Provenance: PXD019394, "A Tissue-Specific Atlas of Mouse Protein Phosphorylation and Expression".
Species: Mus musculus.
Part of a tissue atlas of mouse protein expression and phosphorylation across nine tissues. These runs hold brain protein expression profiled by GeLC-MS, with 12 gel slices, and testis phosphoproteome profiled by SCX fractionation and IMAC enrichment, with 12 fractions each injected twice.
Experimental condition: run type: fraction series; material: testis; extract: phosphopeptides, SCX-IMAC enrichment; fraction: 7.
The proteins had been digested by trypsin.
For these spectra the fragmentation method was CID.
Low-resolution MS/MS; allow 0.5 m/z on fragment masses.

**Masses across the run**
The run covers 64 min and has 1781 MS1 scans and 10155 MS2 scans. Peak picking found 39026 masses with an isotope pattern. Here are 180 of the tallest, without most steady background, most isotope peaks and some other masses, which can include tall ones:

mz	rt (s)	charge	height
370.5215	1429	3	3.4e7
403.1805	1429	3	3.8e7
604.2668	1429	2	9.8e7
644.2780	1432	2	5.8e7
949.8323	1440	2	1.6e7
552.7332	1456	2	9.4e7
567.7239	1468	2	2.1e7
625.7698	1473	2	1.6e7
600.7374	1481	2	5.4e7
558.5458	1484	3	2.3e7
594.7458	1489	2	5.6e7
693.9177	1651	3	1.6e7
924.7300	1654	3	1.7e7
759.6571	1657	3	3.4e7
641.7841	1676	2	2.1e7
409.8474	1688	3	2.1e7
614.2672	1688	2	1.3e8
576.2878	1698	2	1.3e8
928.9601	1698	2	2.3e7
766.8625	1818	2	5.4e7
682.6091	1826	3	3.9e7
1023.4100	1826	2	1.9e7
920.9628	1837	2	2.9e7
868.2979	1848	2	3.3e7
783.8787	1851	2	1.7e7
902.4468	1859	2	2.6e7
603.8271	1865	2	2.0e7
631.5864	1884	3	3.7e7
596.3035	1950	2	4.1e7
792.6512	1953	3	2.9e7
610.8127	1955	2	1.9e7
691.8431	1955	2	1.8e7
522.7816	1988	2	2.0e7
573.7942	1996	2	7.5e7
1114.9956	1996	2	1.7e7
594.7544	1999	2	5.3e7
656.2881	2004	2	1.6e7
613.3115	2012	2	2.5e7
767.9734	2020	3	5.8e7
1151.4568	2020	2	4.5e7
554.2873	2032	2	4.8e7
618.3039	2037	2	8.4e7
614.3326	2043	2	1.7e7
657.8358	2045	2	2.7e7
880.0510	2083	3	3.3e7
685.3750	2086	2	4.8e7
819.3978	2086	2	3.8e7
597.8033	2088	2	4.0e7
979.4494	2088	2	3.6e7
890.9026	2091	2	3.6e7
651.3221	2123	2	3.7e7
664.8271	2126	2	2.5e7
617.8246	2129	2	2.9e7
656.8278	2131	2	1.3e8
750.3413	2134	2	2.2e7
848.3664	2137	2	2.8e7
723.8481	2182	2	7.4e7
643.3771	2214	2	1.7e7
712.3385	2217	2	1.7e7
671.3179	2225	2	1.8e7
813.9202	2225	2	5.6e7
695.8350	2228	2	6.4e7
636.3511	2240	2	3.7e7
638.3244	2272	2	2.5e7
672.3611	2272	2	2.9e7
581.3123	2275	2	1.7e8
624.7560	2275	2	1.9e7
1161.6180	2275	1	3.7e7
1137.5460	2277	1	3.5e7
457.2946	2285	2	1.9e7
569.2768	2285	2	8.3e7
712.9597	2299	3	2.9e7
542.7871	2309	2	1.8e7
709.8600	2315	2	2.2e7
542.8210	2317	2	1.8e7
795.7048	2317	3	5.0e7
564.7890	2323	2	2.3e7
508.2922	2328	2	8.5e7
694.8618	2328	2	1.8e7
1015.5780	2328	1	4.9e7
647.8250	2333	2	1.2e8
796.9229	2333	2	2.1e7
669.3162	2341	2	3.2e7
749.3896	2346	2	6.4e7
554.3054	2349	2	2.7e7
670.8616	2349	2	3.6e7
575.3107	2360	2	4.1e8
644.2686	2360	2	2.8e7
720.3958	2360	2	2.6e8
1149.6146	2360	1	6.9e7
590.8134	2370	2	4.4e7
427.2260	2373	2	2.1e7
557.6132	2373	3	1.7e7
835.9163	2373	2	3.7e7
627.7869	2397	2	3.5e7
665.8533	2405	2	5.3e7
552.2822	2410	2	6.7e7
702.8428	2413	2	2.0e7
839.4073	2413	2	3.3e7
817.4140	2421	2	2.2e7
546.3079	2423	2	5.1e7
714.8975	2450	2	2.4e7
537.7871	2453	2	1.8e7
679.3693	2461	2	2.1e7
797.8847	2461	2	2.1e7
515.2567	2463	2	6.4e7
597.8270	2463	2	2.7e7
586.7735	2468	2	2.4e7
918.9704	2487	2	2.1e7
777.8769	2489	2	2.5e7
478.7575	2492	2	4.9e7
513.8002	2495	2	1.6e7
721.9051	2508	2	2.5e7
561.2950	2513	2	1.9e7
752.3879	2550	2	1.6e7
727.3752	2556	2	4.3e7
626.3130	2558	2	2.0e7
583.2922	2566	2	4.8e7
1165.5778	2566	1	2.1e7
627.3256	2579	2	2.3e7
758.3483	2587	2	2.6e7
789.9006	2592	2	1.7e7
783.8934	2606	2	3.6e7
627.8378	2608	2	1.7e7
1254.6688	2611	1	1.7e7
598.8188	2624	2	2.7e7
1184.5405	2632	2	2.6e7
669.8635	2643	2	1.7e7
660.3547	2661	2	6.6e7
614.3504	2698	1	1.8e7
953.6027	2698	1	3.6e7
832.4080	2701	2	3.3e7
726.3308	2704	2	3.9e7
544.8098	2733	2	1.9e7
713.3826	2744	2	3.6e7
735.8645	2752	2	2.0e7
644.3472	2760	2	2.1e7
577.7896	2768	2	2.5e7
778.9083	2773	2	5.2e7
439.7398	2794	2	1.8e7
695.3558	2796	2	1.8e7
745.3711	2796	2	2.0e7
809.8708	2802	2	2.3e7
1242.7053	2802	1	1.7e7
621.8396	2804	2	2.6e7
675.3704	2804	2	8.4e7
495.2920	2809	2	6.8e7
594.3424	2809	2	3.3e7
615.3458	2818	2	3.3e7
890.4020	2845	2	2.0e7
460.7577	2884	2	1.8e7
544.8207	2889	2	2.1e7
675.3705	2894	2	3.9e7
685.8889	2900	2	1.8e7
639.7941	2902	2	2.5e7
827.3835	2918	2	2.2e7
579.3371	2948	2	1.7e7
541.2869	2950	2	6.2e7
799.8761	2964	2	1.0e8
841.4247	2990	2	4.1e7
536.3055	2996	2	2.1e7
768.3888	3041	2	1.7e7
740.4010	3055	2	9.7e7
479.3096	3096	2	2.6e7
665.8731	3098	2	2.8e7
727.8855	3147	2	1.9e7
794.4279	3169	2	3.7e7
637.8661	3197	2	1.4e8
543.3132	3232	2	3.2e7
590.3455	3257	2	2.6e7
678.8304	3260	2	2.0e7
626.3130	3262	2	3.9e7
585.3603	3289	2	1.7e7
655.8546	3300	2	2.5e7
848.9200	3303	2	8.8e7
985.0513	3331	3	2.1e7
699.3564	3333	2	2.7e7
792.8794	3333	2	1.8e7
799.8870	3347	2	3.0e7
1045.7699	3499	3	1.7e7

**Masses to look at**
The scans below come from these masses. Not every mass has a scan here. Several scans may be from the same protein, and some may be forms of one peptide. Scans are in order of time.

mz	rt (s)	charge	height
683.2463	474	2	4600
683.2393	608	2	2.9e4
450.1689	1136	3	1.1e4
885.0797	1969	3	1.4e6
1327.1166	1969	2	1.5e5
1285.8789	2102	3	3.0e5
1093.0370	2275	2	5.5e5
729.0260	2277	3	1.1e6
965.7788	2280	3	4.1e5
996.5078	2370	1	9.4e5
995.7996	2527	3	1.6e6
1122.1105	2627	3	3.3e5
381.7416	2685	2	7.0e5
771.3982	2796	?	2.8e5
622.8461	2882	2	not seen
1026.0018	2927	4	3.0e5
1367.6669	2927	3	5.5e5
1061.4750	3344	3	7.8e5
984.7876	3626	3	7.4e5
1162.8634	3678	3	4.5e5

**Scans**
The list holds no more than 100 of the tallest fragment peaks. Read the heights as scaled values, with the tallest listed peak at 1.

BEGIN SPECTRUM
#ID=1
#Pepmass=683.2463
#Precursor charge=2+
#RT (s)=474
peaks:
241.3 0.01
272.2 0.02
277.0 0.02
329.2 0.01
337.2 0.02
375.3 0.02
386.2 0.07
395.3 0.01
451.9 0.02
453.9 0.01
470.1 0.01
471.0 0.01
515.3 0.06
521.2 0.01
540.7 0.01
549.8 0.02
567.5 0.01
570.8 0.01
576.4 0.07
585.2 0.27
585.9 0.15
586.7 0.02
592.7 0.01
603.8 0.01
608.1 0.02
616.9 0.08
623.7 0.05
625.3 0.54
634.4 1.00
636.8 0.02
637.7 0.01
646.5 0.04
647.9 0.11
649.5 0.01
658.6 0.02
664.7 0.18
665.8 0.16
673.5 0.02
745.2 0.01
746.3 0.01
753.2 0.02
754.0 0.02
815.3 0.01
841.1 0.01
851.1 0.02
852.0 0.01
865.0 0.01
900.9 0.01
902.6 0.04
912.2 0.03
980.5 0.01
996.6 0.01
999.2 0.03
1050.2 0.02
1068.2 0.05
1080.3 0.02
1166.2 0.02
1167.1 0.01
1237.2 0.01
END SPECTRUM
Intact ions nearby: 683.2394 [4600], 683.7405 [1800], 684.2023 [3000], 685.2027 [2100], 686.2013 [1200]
Interpretation: KAS(ph)SS(ph)DDEGGPR (prob. 60%); KASS(ph)S(ph)DDEGGPR (prob. 20%); KAS(ph)S(ph)SDDEGGPR (prob. 10%)
Too few site-determining ions to place the modification firmly.
Peak assignments (top candidate):
mz,ion
634.4,prec-H3PO4(2+)
386.2,y(4)
515.3,y(5)
1068.2,y(10)-H3PO4
999.2,y(9)
912.2,y(8)
753.2,b(7)-H3PO4

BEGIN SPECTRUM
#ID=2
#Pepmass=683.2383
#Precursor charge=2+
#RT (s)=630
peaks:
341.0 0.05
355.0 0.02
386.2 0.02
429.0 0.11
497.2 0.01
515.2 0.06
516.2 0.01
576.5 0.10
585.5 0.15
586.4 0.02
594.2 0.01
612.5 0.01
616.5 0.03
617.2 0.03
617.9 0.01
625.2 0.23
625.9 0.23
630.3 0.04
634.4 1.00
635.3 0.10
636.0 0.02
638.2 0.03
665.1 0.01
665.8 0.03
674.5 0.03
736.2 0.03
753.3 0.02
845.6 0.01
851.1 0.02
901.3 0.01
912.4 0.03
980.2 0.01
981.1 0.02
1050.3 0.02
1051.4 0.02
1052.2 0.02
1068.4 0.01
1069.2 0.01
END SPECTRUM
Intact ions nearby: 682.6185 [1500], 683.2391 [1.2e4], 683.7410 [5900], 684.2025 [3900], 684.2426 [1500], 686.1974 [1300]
Interpretation: KAS(ph)SS(ph)DDEGGPR (prob. 50%); KASS(ph)S(ph)DDEGGPR (prob. 25%); KAS(ph)S(ph)SDDEGGPR (prob. 25%)
Too few site-determining ions to place the modification firmly.
Peak assignments (top candidate):
mz,ion
634.4,prec-H3PO4(2+)
515.2,y(5)
630.3,y(6)
638.2,b(6)-H3PO4
912.4,y(8)
736.2,b(6)
674.5,prec-H2O(2+)
851.1,b(7)
386.2,y(4)
753.3,b(7)-H3PO4
901.3,y(9)-H3PO4
1068.4,y(10)-H3PO4
516.2,y(5) iso1

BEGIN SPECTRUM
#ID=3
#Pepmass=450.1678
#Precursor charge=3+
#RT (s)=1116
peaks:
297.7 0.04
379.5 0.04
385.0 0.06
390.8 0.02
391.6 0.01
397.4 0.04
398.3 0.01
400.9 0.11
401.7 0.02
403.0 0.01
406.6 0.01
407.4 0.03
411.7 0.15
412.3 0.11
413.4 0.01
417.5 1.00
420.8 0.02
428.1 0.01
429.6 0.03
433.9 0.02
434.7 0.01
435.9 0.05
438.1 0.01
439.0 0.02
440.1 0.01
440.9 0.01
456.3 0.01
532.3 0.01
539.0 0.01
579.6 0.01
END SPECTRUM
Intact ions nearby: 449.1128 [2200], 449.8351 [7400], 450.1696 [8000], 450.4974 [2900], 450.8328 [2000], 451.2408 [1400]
Interpretation: no peptide assigned

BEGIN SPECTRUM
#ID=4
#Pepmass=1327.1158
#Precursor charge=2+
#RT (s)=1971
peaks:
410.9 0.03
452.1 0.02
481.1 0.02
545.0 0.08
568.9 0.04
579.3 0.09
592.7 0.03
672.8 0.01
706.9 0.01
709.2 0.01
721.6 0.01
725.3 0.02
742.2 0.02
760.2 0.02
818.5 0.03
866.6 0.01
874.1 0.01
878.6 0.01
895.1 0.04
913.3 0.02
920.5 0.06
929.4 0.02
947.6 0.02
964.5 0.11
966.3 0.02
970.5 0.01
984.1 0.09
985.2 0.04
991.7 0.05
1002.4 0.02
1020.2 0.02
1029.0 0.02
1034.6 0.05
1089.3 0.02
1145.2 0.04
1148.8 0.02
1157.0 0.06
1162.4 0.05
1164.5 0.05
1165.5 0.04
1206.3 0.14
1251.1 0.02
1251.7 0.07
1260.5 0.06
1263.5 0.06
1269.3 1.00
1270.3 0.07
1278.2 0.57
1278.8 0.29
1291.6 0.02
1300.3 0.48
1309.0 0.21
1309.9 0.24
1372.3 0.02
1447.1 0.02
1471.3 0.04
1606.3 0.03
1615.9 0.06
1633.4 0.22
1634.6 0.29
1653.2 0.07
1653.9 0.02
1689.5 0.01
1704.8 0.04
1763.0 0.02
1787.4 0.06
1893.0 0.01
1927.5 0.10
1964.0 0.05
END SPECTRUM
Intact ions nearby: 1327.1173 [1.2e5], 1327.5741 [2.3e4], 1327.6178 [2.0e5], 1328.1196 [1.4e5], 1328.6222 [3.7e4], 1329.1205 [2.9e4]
Interpretation: ELSQESSSTAPGSEVTVKQEPAS(ph)PK (prob. 90%)
Peak assignments:
mz,ion
1278.2,prec-H3PO4(2+)
1206.3,y(23)(2+)
964.5,y(8)
579.3,y(5)
1615.9,y(15)-H2O
1263.5,y(11)
1164.5,y(10)
1704.8,y(16)
1002.4,b(10)-H2O

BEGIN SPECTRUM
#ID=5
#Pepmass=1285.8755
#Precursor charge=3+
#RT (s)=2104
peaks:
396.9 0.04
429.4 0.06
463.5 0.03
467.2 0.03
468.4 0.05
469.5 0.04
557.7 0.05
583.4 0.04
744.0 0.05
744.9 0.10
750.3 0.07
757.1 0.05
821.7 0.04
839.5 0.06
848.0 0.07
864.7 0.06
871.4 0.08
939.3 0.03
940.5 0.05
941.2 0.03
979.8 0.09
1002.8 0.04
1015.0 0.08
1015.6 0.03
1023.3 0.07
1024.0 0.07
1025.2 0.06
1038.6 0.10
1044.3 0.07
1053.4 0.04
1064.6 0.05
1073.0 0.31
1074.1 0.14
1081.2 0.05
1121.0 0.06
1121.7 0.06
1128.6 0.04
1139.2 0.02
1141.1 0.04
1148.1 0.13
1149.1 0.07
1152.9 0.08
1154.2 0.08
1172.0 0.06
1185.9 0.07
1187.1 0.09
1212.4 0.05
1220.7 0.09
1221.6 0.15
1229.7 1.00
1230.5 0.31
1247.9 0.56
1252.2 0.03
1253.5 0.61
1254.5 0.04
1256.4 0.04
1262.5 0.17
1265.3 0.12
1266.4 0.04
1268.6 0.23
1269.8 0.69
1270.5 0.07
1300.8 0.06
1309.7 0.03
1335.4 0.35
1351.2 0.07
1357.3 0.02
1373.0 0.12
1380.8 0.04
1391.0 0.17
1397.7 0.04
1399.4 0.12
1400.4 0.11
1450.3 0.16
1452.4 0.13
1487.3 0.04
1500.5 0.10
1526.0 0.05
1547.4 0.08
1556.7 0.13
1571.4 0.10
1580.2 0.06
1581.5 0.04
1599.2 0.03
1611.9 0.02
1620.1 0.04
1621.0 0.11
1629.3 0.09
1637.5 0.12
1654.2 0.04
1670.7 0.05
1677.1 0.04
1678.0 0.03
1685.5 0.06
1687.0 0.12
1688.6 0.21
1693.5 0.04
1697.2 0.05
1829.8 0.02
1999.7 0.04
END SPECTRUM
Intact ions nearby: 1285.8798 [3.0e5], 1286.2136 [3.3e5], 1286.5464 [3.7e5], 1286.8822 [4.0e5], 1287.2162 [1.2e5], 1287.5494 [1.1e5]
Interpretation: QADVADQQTTELPAENGETENQS(ph)PASEEEKEAKSD (prob. 60%); QADVADQQTTELPAENGETENQSPASEEEKEAKS(ph)D (prob. 20%); QADVADQQTTELPAENGETENQSPAS(ph)EEEKEAKSD (prob. 10%)
Too few site-determining ions to place the modification firmly.
Peak assignments (top candidate):
mz,ion
1229.7,y(23)-H3PO4(2+) or y(22)(2+)
1253.5,prec-H3PO4(3+)
1335.4,y(24)(2+)
1073.0,y(19)(2+)
1268.6,b(24)-H3PO4(2+)
1391.0,y(25)-NH3(2+) or y(25)-H2O(2+)
1450.3,y(26)(2+)
1148.1,y(31)(3+)
1399.4,y(25)(2+)
1637.5,y(30)-H3PO4(2+)
1500.5,y(27)(2+)
979.8,y(17)(2+)
1024.0,y(19)-H3PO4(2+)
1044.3,y(18)(2+)
1081.2,y(20)-H3PO4(2+)
1654.2,b(30)(2+)
1397.7,b(13)
467.2,b(5)-H2O
939.3,b(9)-H2O

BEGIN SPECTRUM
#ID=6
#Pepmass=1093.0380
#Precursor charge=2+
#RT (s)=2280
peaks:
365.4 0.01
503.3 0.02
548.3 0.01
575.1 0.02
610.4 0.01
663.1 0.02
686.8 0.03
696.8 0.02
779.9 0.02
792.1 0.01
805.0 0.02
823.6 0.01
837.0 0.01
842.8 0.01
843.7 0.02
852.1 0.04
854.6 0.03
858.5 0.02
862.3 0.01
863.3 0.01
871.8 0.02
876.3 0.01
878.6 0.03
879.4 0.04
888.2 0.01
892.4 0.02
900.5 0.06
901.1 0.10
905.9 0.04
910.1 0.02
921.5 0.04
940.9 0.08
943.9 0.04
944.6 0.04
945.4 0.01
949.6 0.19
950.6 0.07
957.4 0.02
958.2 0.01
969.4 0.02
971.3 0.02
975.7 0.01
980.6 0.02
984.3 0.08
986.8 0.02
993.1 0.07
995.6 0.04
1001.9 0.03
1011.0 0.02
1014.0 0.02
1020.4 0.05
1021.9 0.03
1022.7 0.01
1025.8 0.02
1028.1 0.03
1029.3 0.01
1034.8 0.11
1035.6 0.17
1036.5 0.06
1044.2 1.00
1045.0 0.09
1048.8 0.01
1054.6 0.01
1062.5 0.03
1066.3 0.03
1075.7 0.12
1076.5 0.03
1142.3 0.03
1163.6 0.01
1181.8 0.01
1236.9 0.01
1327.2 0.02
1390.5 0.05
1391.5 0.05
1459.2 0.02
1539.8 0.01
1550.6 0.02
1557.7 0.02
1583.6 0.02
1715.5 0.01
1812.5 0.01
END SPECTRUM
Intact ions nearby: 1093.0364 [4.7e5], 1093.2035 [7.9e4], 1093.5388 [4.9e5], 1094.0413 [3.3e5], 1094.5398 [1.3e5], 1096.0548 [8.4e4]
Interpretation: TVSPGSVS(ph)PIHGQGQAVENLK (prob. 98%)
Peak assignments:
mz,ion
1044.2,prec-H3PO4(2+)
949.6,y(18)(2+)
901.1,y(17)(2+)
940.9,y(18)-H2O(2+) or y(18)-NH3(2+)
984.3,y(19)-H2O(2+)
993.1,y(19)(2+)
900.5,y(18)-H3PO4(2+)
852.1,y(17)-H3PO4(2+)
943.9,y(19)-H3PO4(2+)
1583.6,b(16)
858.5,y(8)
892.4,b(9)
503.3,y(4)

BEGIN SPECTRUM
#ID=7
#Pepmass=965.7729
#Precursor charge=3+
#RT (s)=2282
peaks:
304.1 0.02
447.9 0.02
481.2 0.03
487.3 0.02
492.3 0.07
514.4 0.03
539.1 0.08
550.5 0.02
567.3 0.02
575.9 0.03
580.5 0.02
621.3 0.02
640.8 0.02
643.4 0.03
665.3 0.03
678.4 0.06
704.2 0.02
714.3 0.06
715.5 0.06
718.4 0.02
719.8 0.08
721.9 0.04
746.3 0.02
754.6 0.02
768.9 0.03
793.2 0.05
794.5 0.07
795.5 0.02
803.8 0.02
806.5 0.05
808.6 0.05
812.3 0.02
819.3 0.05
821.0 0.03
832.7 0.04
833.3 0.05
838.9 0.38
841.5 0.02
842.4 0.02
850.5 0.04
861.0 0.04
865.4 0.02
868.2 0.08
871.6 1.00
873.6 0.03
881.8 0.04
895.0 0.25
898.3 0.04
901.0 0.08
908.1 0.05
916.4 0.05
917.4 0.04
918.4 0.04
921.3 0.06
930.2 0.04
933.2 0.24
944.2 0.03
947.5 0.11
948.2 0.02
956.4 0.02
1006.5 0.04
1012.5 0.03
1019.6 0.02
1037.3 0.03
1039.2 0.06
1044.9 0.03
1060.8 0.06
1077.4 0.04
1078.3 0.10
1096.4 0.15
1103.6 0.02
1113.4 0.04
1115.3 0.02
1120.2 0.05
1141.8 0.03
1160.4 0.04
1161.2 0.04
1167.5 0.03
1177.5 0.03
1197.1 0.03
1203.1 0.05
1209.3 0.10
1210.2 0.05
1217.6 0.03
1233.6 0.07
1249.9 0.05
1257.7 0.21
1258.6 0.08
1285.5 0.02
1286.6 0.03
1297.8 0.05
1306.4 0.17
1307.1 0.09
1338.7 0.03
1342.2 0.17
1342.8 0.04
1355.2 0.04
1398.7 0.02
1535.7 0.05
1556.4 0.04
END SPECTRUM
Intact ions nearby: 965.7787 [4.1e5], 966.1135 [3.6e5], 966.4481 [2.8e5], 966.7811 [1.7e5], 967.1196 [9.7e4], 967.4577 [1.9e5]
Interpretation: VLAPPPEEAQKAKT(ph)PT(ph)PEPFDSETR (prob. 90%)
Peak assignments:
mz,ion
871.6,y(22)(3+)
838.9,y(22)-H3PO4(3+) or y(21)(3+)
895.0,y(23)(3+)
1257.7,y(11)-H3PO4 or y(22)-H3PO4(2+)
1342.2,y(23)(2+)
1306.4,y(22)(2+)
1096.4,y(18)(2+) or b(20)-H3PO4(2+)
947.5,y(16)-H3PO4(2+)
1209.3,y(21)-H3PO4(2+) or y(20)(2+)
539.1,y(9)(2+)
719.8,y(12)-H3PO4(2+)
492.3,y(4)
721.9,b(14)-H3PO4(2+)
1077.4,y(9)
861.0,b(16)-H3PO4(2+)
1197.1,b(22)-H3PO4(2+)

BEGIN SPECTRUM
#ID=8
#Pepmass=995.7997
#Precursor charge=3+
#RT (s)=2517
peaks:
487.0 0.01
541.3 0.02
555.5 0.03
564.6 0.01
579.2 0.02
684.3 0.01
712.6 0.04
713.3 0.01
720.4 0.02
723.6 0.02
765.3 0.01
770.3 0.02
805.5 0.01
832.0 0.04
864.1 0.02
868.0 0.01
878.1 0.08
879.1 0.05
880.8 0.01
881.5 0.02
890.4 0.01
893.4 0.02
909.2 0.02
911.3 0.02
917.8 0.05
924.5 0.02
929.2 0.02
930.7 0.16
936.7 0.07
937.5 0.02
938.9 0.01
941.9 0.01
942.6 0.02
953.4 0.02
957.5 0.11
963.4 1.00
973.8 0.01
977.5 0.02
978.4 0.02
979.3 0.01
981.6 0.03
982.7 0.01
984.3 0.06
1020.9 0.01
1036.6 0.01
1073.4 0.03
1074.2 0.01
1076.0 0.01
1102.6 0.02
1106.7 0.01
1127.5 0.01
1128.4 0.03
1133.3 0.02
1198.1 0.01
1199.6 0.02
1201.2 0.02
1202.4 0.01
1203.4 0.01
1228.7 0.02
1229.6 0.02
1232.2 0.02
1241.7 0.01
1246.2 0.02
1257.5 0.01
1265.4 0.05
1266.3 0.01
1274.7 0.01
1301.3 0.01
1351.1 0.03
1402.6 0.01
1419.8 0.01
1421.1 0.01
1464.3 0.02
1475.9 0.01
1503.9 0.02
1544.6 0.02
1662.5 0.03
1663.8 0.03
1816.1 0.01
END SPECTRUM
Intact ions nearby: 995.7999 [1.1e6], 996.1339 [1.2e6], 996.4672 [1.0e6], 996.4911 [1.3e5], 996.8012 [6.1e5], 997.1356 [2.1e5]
Interpretation: T(ph)GQAGSLSGS(ph)PKPFSPQAPTPIMTKPDK (prob. 55%); TGQAGS(ph)LSGS(ph)PKPFSPQAPTPIMTKPDK (prob. 20%); T(ph)GQAGSLSGSPKPFS(ph)PQAPTPIMTKPDK (prob. 15%)
Too few site-determining ions to place the modification firmly.
Peak assignments (top candidate):
mz,ion
963.4,prec-H3PO4(3+)
878.1,y(16)(2+)
1265.4,b(25)-H3PO4(2+)
712.6,y(13)(2+)
981.6,y(18)-H2O(2+)

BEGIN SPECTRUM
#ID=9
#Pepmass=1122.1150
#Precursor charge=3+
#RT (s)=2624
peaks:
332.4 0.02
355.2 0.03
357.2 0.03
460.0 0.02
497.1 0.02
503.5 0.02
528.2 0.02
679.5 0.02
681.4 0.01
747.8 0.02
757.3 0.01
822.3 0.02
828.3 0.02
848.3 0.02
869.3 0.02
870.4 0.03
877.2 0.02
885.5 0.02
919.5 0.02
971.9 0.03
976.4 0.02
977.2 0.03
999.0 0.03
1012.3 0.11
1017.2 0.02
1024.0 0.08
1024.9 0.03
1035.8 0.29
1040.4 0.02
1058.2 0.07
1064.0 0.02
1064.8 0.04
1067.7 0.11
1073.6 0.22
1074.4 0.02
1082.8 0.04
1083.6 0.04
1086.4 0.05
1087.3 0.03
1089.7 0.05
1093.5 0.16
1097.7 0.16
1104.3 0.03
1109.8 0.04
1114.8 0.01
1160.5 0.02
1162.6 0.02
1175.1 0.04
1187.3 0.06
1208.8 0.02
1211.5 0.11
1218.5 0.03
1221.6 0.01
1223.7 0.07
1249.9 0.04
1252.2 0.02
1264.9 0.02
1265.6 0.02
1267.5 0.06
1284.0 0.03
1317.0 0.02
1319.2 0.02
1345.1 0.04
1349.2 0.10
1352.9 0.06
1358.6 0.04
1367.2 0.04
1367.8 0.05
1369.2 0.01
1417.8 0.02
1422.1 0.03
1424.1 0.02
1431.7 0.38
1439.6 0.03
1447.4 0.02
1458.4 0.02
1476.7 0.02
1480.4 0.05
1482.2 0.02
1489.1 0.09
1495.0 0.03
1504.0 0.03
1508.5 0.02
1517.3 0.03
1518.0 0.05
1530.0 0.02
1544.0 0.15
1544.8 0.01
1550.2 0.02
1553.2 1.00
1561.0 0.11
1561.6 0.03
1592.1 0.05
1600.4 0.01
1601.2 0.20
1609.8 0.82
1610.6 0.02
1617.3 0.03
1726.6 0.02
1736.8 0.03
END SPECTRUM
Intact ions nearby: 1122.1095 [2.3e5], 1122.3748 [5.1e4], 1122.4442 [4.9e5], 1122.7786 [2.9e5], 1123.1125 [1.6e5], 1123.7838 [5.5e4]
Interpretation: DDGDEEGLLTHS(ph)EEELEHSQDTDAEDGALQ (prob. 45%); DDGDEEGLLTHSEEELEHS(ph)QDTDAEDGALQ (prob. 30%); DDGDEEGLLTHSEEELEHSQDT(ph)DAEDGALQ (prob. 10%); DDGDEEGLLT(ph)HSEEELEHSQDTDAEDGALQ (prob. 10%)
Too few site-determining ions to place the modification firmly.
Peak assignments (top candidate):
mz,ion
1553.2,b(28)(2+)
1609.8,b(29)(2+)
1431.7,b(25)(2+)
1035.8,b(28)(3+)
1073.6,b(29)(3+)
1544.0,b(28)-H2O(2+)
1561.0,b(29)-H3PO4(2+)
1012.3,b(27)(3+)
1067.7,b(29)-H2O(3+)
1211.5,y(21)(2+)
1489.1,b(26)(2+)
1223.7,b(21)(2+)
1267.5,y(22)(2+)
1352.9,y(24)(2+)
1367.2,b(24)(2+)
1504.0,b(28)-H3PO4(2+)
1218.5,y(22)-H3PO4(2+)
1736.8,b(15)

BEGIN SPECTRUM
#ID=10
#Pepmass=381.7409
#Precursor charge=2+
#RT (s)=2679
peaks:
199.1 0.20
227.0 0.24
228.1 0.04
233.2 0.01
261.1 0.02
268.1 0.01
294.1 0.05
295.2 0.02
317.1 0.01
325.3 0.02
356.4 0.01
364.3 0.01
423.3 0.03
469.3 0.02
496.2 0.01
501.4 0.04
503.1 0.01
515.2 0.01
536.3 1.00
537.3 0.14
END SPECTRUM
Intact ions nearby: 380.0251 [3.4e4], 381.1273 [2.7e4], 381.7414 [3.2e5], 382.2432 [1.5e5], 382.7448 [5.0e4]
Interpretation: ILSSKSK (prob. 30%)
Peak assignments:
mz,ion
536.3,y(5)
227.0,b(2)
199.1,a(2)
537.3,y(5) iso1
501.4,a(5)

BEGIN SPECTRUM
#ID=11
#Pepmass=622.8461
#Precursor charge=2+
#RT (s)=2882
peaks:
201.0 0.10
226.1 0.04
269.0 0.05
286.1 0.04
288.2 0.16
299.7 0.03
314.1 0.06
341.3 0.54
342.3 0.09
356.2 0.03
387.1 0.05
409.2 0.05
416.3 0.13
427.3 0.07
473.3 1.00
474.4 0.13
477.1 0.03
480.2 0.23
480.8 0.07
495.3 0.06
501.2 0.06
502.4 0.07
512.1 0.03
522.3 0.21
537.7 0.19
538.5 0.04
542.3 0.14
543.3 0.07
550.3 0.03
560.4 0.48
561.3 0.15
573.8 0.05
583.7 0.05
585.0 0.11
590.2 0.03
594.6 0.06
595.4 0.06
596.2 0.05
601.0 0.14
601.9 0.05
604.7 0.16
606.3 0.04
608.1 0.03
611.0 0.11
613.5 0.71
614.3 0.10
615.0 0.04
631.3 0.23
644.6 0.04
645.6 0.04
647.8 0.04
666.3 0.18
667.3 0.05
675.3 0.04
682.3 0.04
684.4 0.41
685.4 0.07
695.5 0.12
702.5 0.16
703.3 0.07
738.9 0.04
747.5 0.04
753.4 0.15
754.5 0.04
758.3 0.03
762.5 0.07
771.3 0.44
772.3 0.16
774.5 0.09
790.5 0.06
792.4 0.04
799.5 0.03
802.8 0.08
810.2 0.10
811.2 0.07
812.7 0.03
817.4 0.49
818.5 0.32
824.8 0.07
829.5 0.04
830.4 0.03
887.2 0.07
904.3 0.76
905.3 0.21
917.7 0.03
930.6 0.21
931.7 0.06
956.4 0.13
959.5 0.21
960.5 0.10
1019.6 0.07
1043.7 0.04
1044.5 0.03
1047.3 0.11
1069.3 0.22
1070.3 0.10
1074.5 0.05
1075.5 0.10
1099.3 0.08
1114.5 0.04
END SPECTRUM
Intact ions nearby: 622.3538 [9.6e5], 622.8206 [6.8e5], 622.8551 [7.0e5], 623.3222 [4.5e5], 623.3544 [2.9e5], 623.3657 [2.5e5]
Interpretation: SLLLDAASGQLR at M+1 (prob. 90%)
Peak assignments:
mz,ion
473.3,y(4)
613.5,prec-H2O(2+)
817.4,y(8)
560.4,y(5)
771.3,b(8)
684.4,b(7)
818.5,y(8) iso1
631.3,y(6)
930.6,y(9)
522.3,y(10)(2+)
666.3,b(7)-H2O
702.5,y(7)
288.2,y(2)
772.3,b(8) iso1
561.3,y(5) iso1
753.4,b(8)-H2O
542.3,b(5)
956.4,b(10)
416.3,y(3)
474.4,y(4) iso1
201.0,b(2)
427.3,b(4)
703.3,y(7) iso1
931.7,y(9) iso1
314.1,b(3)
595.4,b(6)-H2O
667.3,b(7)-H2O iso1
1043.7,y(10)
754.5,b(8)-H2O iso1
799.5,y(8)-H2O

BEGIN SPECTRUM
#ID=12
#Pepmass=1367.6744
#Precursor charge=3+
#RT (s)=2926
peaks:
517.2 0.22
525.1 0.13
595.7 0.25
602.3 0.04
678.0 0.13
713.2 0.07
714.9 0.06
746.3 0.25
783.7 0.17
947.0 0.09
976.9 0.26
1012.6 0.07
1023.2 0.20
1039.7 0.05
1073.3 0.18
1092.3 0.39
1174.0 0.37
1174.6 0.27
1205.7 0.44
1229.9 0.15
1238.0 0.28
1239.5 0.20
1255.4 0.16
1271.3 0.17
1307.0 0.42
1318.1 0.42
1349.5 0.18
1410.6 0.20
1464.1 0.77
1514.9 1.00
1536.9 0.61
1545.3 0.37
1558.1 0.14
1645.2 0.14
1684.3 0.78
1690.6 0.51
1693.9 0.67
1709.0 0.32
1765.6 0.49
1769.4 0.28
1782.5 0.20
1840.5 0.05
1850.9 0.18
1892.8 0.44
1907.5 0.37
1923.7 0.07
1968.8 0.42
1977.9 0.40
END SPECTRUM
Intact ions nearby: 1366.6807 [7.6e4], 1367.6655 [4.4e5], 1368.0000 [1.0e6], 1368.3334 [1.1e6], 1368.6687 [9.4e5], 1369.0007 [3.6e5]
Interpretation: ALGSLEGSPSLPDQDKADC(cam)IEVQVQSSDTPVTQTTEAVK (prob. 90%)
Peak assignments:
mz,ion
1514.9,b(29)(2+)
1464.1,y(14) or b(28)(2+)
1693.9,y(31)(2+)
1765.6,y(33)(2+)
1892.8,b(36)(2+)
1318.1,y(24)(2+)
1977.9,b(38)(2+)
1545.3,y(28)(2+)
1174.6,y(11)
976.9,y(9)
1645.2,y(30)(2+)
1012.6,b(11)

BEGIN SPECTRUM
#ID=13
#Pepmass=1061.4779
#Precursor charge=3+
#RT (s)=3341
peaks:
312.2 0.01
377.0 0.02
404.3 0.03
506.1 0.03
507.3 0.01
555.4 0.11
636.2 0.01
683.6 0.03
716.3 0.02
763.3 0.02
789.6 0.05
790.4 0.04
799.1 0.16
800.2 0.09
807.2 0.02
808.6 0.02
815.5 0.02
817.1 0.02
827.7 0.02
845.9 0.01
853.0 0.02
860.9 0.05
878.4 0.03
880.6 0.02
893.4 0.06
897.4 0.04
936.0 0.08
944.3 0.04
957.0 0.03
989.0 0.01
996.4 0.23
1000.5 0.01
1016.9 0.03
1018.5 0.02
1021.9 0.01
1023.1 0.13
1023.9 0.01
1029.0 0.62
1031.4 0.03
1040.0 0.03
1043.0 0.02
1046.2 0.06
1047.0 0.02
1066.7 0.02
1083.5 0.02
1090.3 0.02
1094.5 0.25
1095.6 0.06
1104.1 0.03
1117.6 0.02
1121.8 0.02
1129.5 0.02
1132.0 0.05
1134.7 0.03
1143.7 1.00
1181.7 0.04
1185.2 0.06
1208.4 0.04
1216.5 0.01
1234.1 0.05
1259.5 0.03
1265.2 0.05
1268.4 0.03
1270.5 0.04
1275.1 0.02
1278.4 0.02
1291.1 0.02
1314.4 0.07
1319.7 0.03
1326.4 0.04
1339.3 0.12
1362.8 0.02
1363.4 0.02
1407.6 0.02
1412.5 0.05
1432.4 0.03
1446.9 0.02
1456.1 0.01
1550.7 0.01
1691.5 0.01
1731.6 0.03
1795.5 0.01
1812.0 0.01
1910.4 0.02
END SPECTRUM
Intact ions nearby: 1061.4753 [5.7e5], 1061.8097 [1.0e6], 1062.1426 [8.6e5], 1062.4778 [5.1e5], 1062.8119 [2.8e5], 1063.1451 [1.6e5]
Interpretation: SC(cam)EEPLT(ph)PPPHS(ph)PTSMLQLIHDPVSPR (prob. 90%)
Peak assignments:
mz,ion
1143.7,y(20)(2+)
1029.0,prec-H3PO4(3+)
1094.5,y(20)-H3PO4(2+)
799.1,b(7)-H3PO4
1339.3,y(23)(2+)
555.4,y(5)
800.2,b(7)-H3PO4 iso1
1046.2,y(19)-H3PO4(2+)
1185.2,y(21)-H3PO4(2+)
1234.1,y(21)(2+)
1132.0,b(19)(2+)
1412.5,b(24)(2+)
1208.4,b(21)-H3PO4(2+)
897.4,b(7)
404.3,y(7)(2+)
506.1,b(4)
1134.7,y(20)-H2O(2+)
807.2,y(7)
1407.6,b(25)-H3PO4(2+)
716.3,b(6)
507.3,b(4) iso1

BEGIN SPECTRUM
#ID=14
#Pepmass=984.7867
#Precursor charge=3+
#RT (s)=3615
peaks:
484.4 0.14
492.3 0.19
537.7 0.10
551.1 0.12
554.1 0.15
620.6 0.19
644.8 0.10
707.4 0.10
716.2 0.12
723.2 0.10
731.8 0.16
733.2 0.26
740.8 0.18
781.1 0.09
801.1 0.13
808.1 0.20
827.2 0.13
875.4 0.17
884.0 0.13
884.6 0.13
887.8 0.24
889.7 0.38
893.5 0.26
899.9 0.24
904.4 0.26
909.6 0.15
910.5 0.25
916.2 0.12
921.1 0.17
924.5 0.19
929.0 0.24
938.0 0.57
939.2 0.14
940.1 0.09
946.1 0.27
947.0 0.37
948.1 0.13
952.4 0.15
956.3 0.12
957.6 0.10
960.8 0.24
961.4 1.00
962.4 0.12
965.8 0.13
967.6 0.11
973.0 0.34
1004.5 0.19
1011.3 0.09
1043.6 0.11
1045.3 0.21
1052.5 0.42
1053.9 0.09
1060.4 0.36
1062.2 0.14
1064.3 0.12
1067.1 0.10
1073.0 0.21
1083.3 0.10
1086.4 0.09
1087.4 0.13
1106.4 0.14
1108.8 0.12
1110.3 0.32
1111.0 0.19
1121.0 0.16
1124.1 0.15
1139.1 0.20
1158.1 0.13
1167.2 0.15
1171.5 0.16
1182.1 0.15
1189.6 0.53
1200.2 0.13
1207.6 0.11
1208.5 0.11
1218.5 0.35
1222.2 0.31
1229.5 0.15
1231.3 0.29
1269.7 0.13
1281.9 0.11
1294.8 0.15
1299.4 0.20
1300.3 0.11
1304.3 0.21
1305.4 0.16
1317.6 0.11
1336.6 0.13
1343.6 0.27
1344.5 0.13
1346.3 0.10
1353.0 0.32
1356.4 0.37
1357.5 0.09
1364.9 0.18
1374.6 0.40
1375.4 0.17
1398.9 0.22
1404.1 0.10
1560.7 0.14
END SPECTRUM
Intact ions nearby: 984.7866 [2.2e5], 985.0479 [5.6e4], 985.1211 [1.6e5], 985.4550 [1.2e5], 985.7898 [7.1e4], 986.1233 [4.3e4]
Interpretation: AC(cam)HGAGSS(ph)PVTLSSGEGQEVDILQMLTK (prob. 75%); AC(cam)HGAGS(ph)SPVTLSSGEGQEVDILQMLTK (prob. 20%)
Too few site-determining ions to place the modification firmly.
Peak assignments (top candidate):
mz,ion
961.4,y(8)
938.0,b(19)-H2O(2+)
1189.6,y(10)
1374.6,y(12)
947.0,b(19)(2+)
1060.4,y(9)
1218.5,b(12)
1110.3,b(22)(2+)
1353.0,b(26)(2+)
1222.2,b(24)-H2O(2+)
733.2,y(6)
1304.3,b(26)-H3PO4(2+)
1073.0,y(20)(2+)
808.1,b(8)
492.3,y(4)
924.5,y(17)(2+)
740.8,b(16)-H3PO4(2+)
1171.5,y(10)-H2O
952.4,prec-H3PO4(3+)
1167.2,b(23)(2+)
1182.1,b(24)-H3PO4(2+)
554.1,b(6)
1560.7,y(14)
1200.2,y(22)(2+)
962.4,y(8) iso1
1317.6,y(11)
1053.9,b(21)(2+)

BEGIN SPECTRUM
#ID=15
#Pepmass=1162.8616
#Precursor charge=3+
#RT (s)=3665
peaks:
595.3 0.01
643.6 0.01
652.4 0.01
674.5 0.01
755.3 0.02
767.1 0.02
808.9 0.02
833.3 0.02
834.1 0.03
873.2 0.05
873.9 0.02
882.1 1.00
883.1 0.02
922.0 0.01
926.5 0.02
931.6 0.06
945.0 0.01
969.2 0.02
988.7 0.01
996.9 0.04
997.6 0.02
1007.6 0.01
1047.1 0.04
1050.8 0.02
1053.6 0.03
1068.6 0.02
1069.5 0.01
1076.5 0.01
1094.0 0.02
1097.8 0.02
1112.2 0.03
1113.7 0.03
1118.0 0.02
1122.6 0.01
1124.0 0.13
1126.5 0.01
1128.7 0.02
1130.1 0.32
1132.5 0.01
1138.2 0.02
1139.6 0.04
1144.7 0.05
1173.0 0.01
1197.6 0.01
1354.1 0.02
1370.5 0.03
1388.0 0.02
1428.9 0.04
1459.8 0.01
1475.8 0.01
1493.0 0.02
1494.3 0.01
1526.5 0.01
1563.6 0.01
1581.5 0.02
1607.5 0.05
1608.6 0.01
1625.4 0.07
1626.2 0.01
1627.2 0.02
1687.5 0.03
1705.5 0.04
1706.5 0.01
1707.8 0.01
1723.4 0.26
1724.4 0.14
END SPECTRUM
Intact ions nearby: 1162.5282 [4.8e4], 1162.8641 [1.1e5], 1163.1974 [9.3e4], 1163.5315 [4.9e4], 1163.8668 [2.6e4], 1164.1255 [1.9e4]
Interpretation: TETAPETHASDLQN(deam)QVPVM(ox)QADSQGAQQMLDK at M+1 (prob. 20%); TETAPETHASDLQNQ(deam)VPVM(ox)QADSQGAQQMLDK at M+1 (prob. 5%); TETAPETHASDLQNQVPVM(ox)QADSQGAQQMLDK at M+2 (prob. 5%); TETAPETHASDLQ(deam)NQVPVM(ox)QADSQGAQQMLDK at M+1 (prob. 5%)
Deamidation and a 13C precursor both add about 1 Da.
Peak assignments (top candidate):
mz,ion
882.1,y(16)(2+)
931.6,y(17)(2+)

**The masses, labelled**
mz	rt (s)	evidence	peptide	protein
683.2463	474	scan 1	KAS(ph)SS(ph)DDEGGPR (site uncertain)	Akap12
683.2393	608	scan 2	KAS(ph)SS(ph)DDEGGPR (site uncertain)	Akap12
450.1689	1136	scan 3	not assigned	-
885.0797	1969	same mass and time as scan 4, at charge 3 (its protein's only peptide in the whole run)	ELSQESSSTAPGSEVTVKQEPAS(ph)PK	Ncoa2 (rests on one peptide)
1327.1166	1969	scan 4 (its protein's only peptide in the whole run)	ELSQESSSTAPGSEVTVKQEPAS(ph)PK	Ncoa2 (rests on one peptide)
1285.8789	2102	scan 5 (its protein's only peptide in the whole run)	QADVADQQTTELPAENGETENQS(ph)PASEEEKEAKSD (site uncertain)	Hmgn1 (rests on one peptide)
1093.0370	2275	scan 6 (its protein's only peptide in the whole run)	TVSPGSVS(ph)PIHGQGQAVENLK	Itsn2 (rests on one peptide)
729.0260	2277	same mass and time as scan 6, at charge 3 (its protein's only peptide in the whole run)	TVSPGSVS(ph)PIHGQGQAVENLK	Itsn2 (rests on one peptide)
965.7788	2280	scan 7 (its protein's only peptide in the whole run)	VLAPPPEEAQKAKT(ph)PT(ph)PEPFDSETR	Nrbp2 (rests on one peptide)
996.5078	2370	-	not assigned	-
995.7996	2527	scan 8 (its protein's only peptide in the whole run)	T(ph)GQAGSLSGS(ph)PKPFSPQAPTPIMTKPDK (site uncertain)	Zmynd8 (rests on one peptide)
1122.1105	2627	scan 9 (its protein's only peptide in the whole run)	DDGDEEGLLTHS(ph)EEELEHSQDTDAEDGALQ (site uncertain)	Raly (rests on one peptide)
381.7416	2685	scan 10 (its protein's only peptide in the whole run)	ILSSKSK (only a guess)	Nek8, if the peptide is right (rests on one peptide)
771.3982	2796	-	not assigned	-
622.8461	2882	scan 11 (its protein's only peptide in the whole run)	SLLLDAASGQLR at M+1	Plbd2 (rests on one peptide)
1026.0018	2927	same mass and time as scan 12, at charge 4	ALGSLEGSPSLPDQDKADC(cam)IEVQVQSSDTPVTQTTEAVK	Akap12
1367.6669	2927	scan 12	ALGSLEGSPSLPDQDKADC(cam)IEVQVQSSDTPVTQTTEAVK	Akap12
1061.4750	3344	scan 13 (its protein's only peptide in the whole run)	SC(cam)EEPLT(ph)PPPHS(ph)PTSMLQLIHDPVSPR	Kdm2a (rests on one peptide)
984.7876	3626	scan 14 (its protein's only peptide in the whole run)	AC(cam)HGAGSS(ph)PVTLSSGEGQEVDILQMLTK (site uncertain)	Dcp1b (rests on one peptide)
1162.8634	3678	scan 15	TETAPETHASDLQN(deam)QVPVM(ox)QADSQGAQQMLDK at M+1 (only a guess)	Akap12, if the peptide is right

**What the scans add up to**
- Scans 1, 2 and 12: 2 peptides of A-kinase anchor protein 12 (Akap12, Q9WTQ5). These scans cover residues 680-691 and 1348-1386 of its 1684 residues. Scan 15 may belong here too.